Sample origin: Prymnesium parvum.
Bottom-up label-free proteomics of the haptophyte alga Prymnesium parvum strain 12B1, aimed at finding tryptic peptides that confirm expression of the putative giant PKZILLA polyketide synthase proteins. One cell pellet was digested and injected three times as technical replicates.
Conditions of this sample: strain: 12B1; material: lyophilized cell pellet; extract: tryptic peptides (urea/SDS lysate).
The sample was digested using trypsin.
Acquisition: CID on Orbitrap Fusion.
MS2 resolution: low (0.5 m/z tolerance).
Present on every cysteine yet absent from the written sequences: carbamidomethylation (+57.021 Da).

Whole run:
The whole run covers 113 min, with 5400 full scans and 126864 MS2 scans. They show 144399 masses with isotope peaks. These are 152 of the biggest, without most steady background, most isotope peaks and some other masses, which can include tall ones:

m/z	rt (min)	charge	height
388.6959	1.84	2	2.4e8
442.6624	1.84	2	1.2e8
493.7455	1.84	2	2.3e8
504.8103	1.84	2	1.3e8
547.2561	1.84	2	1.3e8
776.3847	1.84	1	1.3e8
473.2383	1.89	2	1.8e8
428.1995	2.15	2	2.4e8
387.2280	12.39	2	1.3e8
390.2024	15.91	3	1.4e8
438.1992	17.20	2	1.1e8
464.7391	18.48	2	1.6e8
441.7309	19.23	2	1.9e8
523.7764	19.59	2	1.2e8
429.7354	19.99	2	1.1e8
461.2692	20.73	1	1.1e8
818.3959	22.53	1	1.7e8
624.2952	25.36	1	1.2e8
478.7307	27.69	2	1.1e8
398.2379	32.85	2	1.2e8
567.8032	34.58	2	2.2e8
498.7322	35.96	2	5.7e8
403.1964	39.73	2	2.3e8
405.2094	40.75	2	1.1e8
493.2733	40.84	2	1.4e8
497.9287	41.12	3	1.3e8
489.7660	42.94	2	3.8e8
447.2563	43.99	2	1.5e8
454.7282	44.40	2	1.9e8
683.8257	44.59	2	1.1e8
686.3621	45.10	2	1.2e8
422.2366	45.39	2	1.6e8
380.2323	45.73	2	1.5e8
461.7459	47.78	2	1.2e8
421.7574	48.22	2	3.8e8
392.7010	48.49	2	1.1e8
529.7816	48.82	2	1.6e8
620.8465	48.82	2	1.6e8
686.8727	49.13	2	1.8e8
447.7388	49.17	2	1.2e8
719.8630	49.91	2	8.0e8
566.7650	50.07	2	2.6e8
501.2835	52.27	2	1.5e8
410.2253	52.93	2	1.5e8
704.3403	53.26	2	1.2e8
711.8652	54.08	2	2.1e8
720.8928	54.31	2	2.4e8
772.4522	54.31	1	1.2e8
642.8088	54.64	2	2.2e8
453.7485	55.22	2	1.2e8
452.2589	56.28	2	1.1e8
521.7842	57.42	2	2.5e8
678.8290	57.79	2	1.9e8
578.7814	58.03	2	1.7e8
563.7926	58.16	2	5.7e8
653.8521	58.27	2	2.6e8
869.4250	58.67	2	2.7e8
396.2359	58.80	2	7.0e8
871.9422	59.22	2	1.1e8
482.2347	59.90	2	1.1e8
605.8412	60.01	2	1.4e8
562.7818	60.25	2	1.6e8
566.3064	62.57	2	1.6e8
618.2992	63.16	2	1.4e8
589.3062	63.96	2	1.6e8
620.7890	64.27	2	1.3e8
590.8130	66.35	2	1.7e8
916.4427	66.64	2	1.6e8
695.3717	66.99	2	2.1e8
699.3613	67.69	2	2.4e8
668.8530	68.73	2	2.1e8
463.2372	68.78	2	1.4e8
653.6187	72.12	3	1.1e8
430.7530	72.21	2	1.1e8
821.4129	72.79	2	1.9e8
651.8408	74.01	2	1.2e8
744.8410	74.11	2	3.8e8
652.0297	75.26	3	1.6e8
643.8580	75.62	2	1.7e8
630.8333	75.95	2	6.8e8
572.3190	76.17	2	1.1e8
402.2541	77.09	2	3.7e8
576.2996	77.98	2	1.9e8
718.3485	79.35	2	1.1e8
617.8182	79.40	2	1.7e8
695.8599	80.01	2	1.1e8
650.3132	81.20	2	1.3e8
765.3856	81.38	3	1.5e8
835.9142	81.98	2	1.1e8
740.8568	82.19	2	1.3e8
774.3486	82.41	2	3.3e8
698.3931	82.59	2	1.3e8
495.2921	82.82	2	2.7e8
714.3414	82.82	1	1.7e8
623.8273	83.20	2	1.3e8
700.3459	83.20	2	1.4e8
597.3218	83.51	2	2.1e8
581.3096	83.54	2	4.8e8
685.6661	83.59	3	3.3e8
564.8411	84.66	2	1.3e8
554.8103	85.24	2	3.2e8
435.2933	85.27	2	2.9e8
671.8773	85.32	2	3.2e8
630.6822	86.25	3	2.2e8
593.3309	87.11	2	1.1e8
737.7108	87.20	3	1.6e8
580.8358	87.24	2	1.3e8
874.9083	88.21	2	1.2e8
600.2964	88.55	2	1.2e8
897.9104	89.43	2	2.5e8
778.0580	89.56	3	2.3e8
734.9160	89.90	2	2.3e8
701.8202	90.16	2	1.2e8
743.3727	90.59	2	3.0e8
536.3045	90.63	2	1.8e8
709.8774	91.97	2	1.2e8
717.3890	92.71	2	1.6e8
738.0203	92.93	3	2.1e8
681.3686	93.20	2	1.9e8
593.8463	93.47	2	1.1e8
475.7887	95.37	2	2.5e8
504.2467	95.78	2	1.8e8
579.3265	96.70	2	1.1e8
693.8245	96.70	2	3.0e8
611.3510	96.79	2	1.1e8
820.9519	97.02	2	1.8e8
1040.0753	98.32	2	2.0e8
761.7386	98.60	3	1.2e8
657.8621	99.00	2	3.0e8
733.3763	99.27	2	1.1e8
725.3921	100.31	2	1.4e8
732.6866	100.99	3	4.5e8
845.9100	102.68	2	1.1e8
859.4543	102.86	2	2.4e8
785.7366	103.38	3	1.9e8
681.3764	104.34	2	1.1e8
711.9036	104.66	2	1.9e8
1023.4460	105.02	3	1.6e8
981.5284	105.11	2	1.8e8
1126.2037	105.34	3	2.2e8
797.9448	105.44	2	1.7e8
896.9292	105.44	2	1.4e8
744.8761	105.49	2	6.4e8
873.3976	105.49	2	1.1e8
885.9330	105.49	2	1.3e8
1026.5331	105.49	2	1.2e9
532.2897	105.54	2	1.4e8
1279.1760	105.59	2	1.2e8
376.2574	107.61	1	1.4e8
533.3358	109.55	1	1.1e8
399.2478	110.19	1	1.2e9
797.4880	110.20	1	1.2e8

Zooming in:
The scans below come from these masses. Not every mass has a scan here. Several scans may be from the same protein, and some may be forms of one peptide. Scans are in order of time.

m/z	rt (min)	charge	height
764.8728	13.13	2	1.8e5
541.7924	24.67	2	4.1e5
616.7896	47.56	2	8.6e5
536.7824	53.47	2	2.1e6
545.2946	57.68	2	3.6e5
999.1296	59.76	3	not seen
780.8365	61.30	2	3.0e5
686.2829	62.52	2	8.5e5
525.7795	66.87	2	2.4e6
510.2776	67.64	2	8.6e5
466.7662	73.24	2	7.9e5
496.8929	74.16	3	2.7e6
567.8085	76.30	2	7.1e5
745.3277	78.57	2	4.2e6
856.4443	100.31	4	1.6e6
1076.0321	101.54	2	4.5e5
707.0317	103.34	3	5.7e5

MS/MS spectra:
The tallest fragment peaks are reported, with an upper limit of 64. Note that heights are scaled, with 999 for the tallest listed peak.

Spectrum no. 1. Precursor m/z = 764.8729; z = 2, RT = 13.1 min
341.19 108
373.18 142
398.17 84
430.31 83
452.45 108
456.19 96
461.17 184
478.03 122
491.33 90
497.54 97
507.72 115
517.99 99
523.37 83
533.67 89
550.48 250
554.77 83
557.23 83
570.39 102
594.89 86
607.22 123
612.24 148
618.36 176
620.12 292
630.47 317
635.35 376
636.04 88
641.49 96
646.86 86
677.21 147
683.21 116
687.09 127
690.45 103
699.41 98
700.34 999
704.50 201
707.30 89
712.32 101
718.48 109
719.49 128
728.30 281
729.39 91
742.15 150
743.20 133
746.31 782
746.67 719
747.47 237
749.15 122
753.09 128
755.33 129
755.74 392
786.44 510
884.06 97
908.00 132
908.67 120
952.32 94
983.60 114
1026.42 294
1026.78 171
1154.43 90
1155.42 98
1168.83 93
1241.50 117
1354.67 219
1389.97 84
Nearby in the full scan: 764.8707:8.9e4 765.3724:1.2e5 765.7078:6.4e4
Peptide call: not identified

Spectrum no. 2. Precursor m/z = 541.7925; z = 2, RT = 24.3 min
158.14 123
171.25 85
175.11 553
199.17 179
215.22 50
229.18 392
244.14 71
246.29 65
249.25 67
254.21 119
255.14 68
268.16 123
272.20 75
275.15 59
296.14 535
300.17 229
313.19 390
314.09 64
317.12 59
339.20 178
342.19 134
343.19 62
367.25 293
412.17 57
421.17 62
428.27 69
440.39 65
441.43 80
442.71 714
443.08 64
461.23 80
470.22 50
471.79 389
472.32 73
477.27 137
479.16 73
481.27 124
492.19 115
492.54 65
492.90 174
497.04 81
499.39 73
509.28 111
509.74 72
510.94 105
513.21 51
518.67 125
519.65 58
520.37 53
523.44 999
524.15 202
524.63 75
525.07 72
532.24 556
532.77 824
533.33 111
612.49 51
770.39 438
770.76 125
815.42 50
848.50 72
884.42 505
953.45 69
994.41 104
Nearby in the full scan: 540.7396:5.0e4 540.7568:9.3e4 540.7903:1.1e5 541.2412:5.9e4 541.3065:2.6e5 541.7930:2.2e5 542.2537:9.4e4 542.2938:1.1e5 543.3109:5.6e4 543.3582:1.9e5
Peptide call: not identified

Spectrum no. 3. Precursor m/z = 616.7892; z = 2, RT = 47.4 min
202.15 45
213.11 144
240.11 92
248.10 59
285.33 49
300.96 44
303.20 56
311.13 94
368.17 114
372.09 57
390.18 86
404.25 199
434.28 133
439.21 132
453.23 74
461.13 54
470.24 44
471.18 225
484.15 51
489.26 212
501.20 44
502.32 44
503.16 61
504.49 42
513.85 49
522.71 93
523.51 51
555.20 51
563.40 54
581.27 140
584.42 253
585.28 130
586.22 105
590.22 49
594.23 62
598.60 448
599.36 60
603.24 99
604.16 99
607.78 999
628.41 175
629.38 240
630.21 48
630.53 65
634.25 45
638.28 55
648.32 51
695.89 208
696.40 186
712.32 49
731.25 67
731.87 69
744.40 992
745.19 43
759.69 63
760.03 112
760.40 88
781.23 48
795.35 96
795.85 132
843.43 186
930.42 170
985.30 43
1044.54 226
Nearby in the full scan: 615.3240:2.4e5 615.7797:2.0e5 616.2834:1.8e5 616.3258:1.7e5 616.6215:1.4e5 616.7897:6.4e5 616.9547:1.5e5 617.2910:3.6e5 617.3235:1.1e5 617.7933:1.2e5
Peptide call: STNSVYFGETK 99%
Matched peaks: 248.10 = y2, 434.28 = y4, 581.27 = y5, 744.40 = y6, 843.43 = y7, 930.42 = y8, 1044.54 = y9, 522.71 = y9 2+, 303.20 = b3, 390.18 = b4, 489.26 = b5, 563.40 = y5-H2O, 372.09 = b4-H2O, 471.18 = b5-H2O, 634.25 = b6-H2O, 607.78 = precursor-H2O 2+

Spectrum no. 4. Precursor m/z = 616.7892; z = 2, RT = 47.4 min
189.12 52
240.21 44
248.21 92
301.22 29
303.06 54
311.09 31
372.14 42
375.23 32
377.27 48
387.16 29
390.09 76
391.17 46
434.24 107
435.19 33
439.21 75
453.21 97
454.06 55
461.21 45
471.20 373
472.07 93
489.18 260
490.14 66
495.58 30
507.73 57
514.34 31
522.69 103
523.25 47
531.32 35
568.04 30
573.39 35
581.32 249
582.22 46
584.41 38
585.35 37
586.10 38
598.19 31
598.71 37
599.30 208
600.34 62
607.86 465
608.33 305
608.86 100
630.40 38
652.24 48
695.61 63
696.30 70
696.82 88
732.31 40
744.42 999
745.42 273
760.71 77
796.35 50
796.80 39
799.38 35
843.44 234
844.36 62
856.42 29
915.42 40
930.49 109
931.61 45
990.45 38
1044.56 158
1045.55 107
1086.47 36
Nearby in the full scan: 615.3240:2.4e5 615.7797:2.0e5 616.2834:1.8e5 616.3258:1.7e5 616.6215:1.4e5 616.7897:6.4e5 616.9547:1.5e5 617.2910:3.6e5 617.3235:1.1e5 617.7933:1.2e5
The same precursor as scan 3 and at about the same time. Recurring here: that scan's y2, y4, y5, y6, y7, y8, y9 and y9 2+.
Peptide call: STNSVYFGETK 99%
Matched peaks: 248.21 = y2, 377.27 = y3, 434.24 = y4, 581.32 = y5, 744.42 = y6, 843.44 = y7, 930.49 = y8, 1044.56 = y9, 522.69 = y9 2+, 573.39 = y10 2+, 189.12 = b2, 303.06 = b3, 390.09 = b4, 489.18 = b5, 652.24 = b6, 799.38 = b7, 856.42 = b8, 1086.47 = b10, 372.14 = b4-H2O, 471.20 = b5-H2O, 607.86 = precursor-H2O 2+, 435.19 = y4 M+1, 472.07 = b5-H2O M+1, 490.14 = b5 M+1, 582.22 = y5 M+1, 745.42 = y6 M+1, 844.36 = y7 M+1, 931.61 = y8 M+1, 1045.55 = y9 M+1

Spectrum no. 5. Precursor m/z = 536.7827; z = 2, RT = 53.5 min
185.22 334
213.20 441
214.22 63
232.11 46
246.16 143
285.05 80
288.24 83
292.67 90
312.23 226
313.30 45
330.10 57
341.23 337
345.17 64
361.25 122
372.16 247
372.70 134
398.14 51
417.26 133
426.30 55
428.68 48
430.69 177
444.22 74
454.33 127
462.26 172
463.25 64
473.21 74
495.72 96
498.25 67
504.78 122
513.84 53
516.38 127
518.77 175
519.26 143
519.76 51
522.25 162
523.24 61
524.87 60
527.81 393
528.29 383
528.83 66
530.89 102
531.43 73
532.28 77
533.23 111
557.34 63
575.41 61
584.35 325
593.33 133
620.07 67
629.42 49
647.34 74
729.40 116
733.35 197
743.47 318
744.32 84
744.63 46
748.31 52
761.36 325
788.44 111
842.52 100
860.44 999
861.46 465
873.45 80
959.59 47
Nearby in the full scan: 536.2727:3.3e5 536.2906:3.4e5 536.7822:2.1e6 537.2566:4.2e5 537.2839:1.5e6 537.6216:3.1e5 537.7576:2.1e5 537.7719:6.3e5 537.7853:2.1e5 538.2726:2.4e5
Peptide call: IVVNDDELR 99%
Matched peaks: 288.24 = y2, 417.26 = y3, 532.28 = y4, 647.34 = y5, 761.36 = y6, 860.44 = y7, 430.69 = y7 2+, 959.59 = y8, 213.20 = b2, 312.23 = b3, 426.30 = b4, 629.42 = y5-H2O, 842.52 = y7-H2O, 185.22 = a2, 527.81 = precursor-H2O 2+, 861.46 = y7 M+1

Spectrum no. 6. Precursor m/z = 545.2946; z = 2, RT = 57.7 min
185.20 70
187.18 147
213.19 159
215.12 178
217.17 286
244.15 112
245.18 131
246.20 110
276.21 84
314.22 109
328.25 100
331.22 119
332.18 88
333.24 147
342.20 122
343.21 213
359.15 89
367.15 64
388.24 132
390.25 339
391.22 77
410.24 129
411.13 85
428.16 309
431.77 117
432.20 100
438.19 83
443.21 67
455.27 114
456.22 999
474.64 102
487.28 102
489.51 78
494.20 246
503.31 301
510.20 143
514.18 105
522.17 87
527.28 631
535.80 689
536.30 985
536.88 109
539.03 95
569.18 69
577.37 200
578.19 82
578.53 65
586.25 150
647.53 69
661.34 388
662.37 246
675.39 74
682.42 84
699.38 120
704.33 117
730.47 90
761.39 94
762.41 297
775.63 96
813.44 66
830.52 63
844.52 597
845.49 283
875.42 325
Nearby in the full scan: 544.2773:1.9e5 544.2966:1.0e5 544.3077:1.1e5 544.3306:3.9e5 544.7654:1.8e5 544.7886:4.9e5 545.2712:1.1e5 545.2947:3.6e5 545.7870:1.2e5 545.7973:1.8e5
Peptide call: TLLDASTGVGR 75%
Matched peaks: 331.22 = y3, 388.24 = y4, 489.51 = y5, 245.18 = y5 2+, 647.53 = y7, 762.41 = y8, 875.42 = y9, 438.19 = y9 2+, 215.12 = b2, 328.25 = b3, 443.21 = b4, 514.18 = b5, 314.22 = y3-NH3, 187.18 = a2, 830.52 = a9, 536.30 = precursor-H2O 2+

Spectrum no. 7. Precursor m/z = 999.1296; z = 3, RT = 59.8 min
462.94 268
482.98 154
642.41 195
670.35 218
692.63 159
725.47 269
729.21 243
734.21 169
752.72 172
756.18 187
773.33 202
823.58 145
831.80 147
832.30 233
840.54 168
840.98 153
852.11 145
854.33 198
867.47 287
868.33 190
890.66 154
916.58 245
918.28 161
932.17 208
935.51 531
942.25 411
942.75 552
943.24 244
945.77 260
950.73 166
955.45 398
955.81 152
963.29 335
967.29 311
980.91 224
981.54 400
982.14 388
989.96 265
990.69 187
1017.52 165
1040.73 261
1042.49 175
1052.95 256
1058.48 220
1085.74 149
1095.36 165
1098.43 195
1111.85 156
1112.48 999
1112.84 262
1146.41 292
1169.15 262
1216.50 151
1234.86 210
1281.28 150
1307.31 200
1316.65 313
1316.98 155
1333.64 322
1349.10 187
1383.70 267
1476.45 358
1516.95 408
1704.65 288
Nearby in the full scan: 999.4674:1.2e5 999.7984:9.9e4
Peptide call: not identified

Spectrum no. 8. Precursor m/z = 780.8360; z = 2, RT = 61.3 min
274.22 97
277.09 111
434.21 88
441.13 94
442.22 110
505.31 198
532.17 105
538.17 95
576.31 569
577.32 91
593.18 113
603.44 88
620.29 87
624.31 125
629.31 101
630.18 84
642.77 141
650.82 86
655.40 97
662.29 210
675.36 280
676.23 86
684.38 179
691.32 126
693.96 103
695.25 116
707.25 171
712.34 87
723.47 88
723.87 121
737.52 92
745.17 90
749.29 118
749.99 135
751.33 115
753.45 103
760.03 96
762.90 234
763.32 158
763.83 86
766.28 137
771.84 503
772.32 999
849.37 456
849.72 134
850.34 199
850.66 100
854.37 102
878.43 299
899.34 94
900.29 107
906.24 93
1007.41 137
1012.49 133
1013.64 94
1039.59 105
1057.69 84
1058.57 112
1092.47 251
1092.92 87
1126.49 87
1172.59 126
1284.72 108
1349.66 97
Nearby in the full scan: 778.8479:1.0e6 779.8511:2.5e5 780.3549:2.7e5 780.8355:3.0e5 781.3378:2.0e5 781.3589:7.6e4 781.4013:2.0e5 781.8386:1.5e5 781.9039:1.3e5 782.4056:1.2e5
Peptide call: FETGNYASDAACVR 99%
Matched peaks: 274.22 = y2, 434.21 = y3, 505.31 = y4, 576.31 = y5, 691.32 = y6, 849.37 = y8, 1012.49 = y9, 1126.49 = y10, 1284.72 = y12, 642.77 = y12 2+, 277.09 = b2, 712.34 = b6, 532.17 = b5-NH3, 695.25 = b6-NH3, 766.28 = b7-NH3, 684.38 = a6, 772.32 = precursor-H2O 2+, 577.32 = y5 M+1, 1013.64 = y9 M+1

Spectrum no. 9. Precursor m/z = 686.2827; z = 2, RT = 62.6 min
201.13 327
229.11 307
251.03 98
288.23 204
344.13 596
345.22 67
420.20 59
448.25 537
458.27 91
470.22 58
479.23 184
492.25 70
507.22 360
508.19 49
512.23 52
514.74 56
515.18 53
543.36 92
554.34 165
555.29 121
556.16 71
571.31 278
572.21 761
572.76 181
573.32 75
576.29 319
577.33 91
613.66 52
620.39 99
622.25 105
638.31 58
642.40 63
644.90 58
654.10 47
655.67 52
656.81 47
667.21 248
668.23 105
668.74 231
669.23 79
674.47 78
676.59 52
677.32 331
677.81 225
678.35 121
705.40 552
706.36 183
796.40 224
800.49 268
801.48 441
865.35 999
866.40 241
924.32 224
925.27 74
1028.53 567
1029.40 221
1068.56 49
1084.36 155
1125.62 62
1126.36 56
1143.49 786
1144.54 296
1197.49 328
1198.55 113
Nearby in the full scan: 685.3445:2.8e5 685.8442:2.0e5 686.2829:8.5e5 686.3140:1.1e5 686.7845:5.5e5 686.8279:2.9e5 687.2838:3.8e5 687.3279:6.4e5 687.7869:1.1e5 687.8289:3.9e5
Peptide call: DIDYCEQCLR 99%
Matched peaks: 288.23 = y2, 448.25 = y3, 576.29 = y4, 705.40 = y5, 865.35 = y6, 1028.53 = y7, 514.74 = y7 2+, 1143.49 = y8, 572.21 = y8 2+, 229.11 = b2, 344.13 = b3, 507.22 = b4, 667.21 = b5, 796.40 = b6, 924.32 = b7, 1084.36 = b8, 1197.49 = b9, 1126.36 = y8-NH3, 201.13 = a2, 479.23 = a4, 677.32 = precursor-H2O 2+, 508.19 = b4 M+1, 577.33 = y4 M+1, 668.23 = b5 M+1, 706.36 = y5 M+1, 866.40 = y6 M+1, 925.27 = b7 M+1, 1029.40 = y7 M+1, 1144.54 = y8 M+1, 1198.55 = b9 M+1

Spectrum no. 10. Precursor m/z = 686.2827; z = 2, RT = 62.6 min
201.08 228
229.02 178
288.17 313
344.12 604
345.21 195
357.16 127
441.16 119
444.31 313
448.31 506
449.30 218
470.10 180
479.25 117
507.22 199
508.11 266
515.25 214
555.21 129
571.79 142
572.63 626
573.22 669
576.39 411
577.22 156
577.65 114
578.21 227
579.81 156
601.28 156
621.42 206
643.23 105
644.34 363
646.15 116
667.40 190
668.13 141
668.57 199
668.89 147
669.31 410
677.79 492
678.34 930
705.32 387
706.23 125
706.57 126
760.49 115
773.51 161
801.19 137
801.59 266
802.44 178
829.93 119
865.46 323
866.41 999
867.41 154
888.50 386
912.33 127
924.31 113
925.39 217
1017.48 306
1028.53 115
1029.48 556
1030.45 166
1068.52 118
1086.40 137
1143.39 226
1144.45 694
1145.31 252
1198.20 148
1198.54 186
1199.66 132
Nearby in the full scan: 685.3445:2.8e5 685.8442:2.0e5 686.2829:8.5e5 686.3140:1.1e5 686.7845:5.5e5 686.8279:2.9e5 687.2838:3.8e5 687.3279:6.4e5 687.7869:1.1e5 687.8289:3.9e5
Same precursor as scan 9 and at about the same time. The peaks in common include scan 9's y2, y3, y4, y5, y6, y7, y8 and y8 2+.
Peptide call: DIDYCEQCLR 99%
Matched peaks: 288.17 = y2, 448.31 = y3, 576.39 = y4, 705.32 = y5, 865.46 = y6, 1028.53 = y7, 1143.39 = y8, 572.63 = y8 2+, 229.02 = b2, 344.12 = b3, 507.22 = b4, 667.40 = b5, 924.31 = b7, 201.08 = a2, 479.25 = a4, 577.22 = y4 M+1, 706.23 = y5 M+1

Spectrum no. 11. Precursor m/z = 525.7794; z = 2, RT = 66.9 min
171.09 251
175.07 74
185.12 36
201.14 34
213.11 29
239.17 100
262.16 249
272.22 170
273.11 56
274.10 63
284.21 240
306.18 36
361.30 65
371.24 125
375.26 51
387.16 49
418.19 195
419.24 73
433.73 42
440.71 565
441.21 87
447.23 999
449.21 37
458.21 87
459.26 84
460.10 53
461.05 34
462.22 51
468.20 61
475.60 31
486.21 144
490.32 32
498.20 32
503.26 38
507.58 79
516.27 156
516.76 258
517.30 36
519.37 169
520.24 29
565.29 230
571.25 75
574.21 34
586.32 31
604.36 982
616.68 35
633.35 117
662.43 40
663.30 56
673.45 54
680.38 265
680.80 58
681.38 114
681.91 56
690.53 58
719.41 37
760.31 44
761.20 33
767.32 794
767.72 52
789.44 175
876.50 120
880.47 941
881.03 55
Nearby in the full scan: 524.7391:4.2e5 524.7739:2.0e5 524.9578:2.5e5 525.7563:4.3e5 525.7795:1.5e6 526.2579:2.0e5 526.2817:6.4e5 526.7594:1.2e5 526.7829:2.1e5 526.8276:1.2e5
Peptide call: AVISDFGVSR 99%
Matched peaks: 175.07 = y1, 262.16 = y2, 361.30 = y3, 418.19 = y4, 565.29 = y5, 680.38 = y6, 767.32 = y7, 880.47 = y8, 440.71 = y8 2+, 490.32 = y9 2+, 171.09 = b2, 284.21 = b3, 371.24 = b4, 486.21 = b5, 633.35 = b6, 789.44 = b8, 876.50 = b9, 663.30 = y6-NH3, 468.20 = b5-H2O, 516.76 = precursor-H2O 2+, 419.24 = y4 M+1

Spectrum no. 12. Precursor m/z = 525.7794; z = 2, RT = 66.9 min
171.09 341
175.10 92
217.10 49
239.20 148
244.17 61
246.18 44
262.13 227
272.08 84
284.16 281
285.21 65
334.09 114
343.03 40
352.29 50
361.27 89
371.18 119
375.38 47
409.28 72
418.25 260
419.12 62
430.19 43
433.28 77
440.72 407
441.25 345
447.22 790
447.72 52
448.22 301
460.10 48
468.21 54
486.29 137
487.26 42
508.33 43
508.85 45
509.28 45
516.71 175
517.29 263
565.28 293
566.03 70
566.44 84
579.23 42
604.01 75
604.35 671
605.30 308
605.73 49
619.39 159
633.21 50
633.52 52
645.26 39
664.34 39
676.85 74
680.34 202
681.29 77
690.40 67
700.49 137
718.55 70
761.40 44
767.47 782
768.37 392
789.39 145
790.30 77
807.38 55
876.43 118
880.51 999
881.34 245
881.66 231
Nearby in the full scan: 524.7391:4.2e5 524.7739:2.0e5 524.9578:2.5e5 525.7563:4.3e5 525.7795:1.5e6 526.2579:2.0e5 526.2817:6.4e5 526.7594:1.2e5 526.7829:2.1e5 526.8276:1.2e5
Same precursor as scan 11 and at about the same time. Shared peaks include that scan's y2, y3, y4, y5, y6, y7, y8 and y8 2+.
Peptide call: AVISDFGVSR 99%
Matched peaks: 175.10 = y1, 262.13 = y2, 361.27 = y3, 418.25 = y4, 565.28 = y5, 680.34 = y6, 767.47 = y7, 880.51 = y8, 440.72 = y8 2+, 171.09 = b2, 284.16 = b3, 371.18 = b4, 486.29 = b5, 633.21 = b6, 690.40 = b7, 789.39 = b8, 876.43 = b9, 244.17 = y2-H2O, 468.21 = b5-H2O, 761.40 = a8, 516.71 = precursor-H2O 2+, 419.12 = y4 M+1, 487.26 = b5 M+1, 681.29 = y6 M+1, 768.37 = y7 M+1, 790.30 = b8 M+1, 881.34 = y8 M+1

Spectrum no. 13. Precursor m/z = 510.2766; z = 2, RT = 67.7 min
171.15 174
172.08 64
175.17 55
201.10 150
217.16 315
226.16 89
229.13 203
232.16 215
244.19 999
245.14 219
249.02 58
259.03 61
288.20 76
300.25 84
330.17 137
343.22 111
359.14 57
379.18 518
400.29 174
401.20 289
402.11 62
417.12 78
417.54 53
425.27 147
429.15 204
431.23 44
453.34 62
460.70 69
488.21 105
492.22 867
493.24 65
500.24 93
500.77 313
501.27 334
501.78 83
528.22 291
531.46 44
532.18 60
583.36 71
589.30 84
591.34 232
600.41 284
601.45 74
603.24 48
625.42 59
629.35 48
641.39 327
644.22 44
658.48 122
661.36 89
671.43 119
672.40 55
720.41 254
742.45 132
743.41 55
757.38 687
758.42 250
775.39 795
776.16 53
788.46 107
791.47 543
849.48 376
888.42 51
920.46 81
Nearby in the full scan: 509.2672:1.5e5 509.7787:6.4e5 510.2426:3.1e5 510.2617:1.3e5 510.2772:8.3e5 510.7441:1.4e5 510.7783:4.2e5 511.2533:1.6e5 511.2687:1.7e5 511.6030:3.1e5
Peptide call: VAEEVIFGR 99%
Matched peaks: 175.17 = y1, 232.16 = y2, 379.18 = y3, 492.22 = y4, 591.34 = y5, 720.41 = y6, 849.48 = y7, 425.27 = y7 2+, 920.46 = y8, 460.70 = y8 2+, 171.15 = b2, 300.25 = b3, 429.15 = b4, 528.22 = b5, 641.39 = b6, 788.46 = b7, 401.20 = a4, 500.24 = a5, 501.27 = precursor-H2O 2+, 493.24 = y4 M+1

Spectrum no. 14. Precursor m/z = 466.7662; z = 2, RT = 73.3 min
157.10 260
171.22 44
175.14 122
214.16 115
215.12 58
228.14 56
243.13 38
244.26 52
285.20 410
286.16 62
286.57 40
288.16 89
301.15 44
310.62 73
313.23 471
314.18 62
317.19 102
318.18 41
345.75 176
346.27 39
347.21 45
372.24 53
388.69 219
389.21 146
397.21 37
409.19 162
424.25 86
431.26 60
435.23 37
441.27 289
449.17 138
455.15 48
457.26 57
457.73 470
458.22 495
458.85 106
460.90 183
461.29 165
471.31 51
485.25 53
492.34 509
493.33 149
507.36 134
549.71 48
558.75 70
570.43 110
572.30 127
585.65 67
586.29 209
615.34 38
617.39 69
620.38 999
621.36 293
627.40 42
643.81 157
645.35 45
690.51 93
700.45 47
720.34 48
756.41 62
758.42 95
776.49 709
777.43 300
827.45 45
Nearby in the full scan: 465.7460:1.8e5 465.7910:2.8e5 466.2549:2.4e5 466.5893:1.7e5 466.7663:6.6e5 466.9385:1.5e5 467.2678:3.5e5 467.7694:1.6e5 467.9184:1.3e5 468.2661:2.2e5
Peptide call: GVGVQGFLR 99%
Matched peaks: 175.14 = y1, 288.16 = y2, 435.23 = y3, 492.34 = y4, 620.38 = y5, 776.49 = y7, 388.69 = y7 2+, 157.10 = b2, 214.16 = b3, 313.23 = b4, 441.27 = b5, 645.35 = b7, 758.42 = b8, 424.25 = b5-NH3, 627.40 = b7-H2O, 617.39 = a7, 458.22 = precursor-H2O 2+, 493.33 = y4 M+1, 621.36 = y5 M+1, 777.43 = y7 M+1

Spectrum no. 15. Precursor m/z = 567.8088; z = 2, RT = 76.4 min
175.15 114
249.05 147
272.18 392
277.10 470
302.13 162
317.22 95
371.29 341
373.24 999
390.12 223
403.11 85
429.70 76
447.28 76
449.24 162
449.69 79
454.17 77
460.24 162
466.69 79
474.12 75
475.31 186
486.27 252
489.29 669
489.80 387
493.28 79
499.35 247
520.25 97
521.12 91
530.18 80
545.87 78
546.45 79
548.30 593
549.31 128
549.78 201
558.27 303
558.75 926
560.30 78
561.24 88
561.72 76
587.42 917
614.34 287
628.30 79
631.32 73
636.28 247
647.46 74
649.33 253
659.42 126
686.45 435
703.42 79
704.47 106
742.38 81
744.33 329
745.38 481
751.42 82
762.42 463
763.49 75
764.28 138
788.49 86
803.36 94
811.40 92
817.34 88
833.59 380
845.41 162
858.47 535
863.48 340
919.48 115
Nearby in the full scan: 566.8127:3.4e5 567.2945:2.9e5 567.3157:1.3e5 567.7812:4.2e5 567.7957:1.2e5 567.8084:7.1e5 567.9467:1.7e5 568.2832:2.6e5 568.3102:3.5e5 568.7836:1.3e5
Peptide call: SDVFVTITPR 99%
Matched peaks: 175.15 = y1, 272.18 = y2, 373.24 = y3, 486.27 = y4, 587.42 = y5, 686.45 = y6, 833.59 = y7, 302.13 = b3, 449.24 = b4, 548.30 = b5, 649.33 = b6, 762.42 = b7, 863.48 = b8, 530.18 = b5-H2O, 631.32 = b6-H2O, 845.41 = b8-H2O, 520.25 = a5, 558.75 = precursor-H2O 2+, 549.31 = b5 M+1, 763.49 = b7 M+1

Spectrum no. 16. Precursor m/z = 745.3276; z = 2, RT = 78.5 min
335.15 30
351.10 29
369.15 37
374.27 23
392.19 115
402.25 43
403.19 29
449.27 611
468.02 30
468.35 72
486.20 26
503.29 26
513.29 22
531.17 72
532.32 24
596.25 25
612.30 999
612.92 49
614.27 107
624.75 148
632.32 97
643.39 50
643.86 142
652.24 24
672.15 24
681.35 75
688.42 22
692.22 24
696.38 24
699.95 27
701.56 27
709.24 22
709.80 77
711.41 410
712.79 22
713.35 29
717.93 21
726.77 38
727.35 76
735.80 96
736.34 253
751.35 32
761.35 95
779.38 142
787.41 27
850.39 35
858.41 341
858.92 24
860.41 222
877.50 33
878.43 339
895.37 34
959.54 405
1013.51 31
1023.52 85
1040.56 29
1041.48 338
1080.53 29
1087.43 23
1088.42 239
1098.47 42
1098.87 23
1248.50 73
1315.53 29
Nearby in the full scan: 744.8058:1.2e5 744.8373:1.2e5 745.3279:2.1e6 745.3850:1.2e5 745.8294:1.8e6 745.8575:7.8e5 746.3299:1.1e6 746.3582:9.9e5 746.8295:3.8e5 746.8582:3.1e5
Peptide call: unidentified

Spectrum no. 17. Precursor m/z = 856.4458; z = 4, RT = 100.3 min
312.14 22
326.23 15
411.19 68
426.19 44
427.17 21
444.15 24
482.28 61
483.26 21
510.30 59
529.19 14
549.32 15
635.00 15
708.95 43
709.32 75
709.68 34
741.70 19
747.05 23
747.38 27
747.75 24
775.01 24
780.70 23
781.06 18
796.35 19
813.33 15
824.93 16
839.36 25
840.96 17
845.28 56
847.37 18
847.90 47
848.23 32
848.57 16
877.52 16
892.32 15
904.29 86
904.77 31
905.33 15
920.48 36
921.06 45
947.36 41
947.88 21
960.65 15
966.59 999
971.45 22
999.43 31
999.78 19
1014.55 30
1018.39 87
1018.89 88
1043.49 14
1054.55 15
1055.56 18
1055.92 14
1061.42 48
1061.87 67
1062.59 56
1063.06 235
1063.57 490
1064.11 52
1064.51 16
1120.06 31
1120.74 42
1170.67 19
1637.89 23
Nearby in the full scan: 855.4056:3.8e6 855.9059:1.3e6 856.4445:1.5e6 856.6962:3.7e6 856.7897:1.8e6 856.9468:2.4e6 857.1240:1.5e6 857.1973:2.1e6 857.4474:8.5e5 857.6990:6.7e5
Peptide call: not identified

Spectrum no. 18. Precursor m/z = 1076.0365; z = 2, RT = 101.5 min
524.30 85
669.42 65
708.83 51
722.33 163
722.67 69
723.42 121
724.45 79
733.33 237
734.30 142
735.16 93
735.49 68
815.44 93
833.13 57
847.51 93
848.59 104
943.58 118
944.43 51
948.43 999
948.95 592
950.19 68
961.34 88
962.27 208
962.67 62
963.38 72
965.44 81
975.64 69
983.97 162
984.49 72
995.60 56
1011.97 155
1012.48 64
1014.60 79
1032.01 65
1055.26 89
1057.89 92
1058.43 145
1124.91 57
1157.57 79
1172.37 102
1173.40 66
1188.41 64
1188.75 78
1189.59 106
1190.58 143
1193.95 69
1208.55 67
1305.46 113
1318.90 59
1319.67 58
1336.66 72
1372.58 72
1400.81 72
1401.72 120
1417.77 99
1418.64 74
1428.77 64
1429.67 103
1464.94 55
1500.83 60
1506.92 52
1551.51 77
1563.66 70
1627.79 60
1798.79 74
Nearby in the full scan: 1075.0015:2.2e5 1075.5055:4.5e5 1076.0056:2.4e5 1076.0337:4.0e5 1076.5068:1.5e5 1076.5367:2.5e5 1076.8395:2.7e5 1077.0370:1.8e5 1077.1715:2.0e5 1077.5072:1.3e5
Peptide call: ALAPPNSVEDTIQQYYVSR 99%
Matched peaks: 524.30 = y4, 815.44 = y6, 943.58 = y7, 1157.57 = y9, 1401.72 = y11, 1500.83 = y12, 1798.79 = y15, 948.43 = y16 2+, 983.97 = y17 2+, 1208.55 = b12, 1336.66 = b13, 1464.94 = b14, 1627.79 = b15, 669.42 = y5-H2O, 733.33 = b8-NH3, 1190.58 = b12-H2O, 1318.90 = b13-H2O, 722.33 = a8, 734.30 = b8-NH3 M+1, 944.43 = y7 M+1

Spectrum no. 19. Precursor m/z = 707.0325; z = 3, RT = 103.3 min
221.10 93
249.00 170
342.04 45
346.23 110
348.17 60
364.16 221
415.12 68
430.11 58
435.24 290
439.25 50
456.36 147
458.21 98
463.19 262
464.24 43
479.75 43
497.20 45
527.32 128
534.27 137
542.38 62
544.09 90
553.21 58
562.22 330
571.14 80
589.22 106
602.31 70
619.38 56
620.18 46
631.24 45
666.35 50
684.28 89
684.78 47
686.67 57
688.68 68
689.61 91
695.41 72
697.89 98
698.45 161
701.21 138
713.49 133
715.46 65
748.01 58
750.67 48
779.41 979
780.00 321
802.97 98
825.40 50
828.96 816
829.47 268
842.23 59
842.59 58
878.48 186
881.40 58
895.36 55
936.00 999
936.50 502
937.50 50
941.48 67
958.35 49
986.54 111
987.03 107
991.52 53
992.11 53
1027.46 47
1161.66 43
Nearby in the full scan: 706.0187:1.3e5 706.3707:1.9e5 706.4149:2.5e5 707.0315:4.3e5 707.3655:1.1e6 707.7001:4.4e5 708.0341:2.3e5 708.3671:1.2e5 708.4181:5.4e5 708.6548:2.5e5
Peptide call: FTDVVGVDEAKQDLQDIVK 99%
Matched peaks: 602.31 = y5, 715.46 = y6, 958.35 = y8, 479.75 = y8 2+, 779.41 = y14 2+, 828.96 = y15 2+, 878.48 = y16 2+, 936.00 = y17 2+, 986.54 = y18 2+, 249.00 = b2, 364.16 = b3, 463.19 = b4, 562.22 = b5, 619.38 = b6, 1161.66 = b11, 456.36 = y4-H2O, 698.45 = y6-NH3, 941.48 = y8-NH3, 346.23 = b3-H2O, 221.10 = a2, 435.24 = a4, 534.27 = a5, 544.09 = y9 2+ or b5-H2O, 464.24 = b4 M+1

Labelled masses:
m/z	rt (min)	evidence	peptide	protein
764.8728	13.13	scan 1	unlabelled	-
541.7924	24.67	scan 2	unlabelled	-
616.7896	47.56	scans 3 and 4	STNSVYFGETK	C2 domain-containing protein (A0AB34IHM8)
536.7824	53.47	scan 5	IVVNDDELR	Protein kinase domain-containing protein (A0AB34JDT4)
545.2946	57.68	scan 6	TLLDASTGVGR (uncertain)	Protein kinase domain-containing protein (A0AB34JDT4), if the peptide is right
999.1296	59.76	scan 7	unlabelled	-
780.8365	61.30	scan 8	FETGNYASDAACVR	AAA+ ATPase domain-containing protein (A0AB34K1E8)
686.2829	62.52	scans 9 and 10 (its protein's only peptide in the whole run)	DIDYCEQCLR	Uncharacterized protein (A0AB34K539) (rests on one peptide)
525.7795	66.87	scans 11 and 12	AVISDFGVSR	Protein kinase domain-containing protein (A0AB34JDT4)
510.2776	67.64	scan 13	VAEEVIFGR	AAA+ ATPase domain-containing protein (A0AB34K1E8)
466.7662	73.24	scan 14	GVGVQGFLR	C2 domain-containing protein (A0AB34IHM8)
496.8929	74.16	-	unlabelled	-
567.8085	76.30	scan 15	SDVFVTITPR	C2 domain-containing protein (A0AB34IHM8)
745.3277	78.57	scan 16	unlabelled	-
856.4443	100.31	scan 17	unlabelled	-
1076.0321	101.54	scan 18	ALAPPNSVEDTIQQYYVSR	C2 domain-containing protein (A0AB34IHM8)
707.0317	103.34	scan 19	FTDVVGVDEAKQDLQDIVK	AAA+ ATPase domain-containing protein (A0AB34K1E8)

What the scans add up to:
- Scans 3, 4, 14, 15 and 18: 4 peptides of C2 domain-containing protein (AB1Y20_014132, A0AB34IHM8). These scans cover residues 57-67, 130-138, 609-627 and 1206-1215 of its 1393 residues.
- Scans 5, 11 and 12: 2 peptides of Protein kinase domain-containing protein (AB1Y20_003162, A0AB34JDT4). These scans cover residues 336-345 and 484-492 of its 776 residues. Scan 6 may belong here too.
- Scans 8, 13 and 19: 3 peptides of AAA+ ATPase domain-containing protein (AB1Y20_015861, A0AB34K1E8). These scans cover residues 88-101, 220-238 and 540-548 of its 682 residues.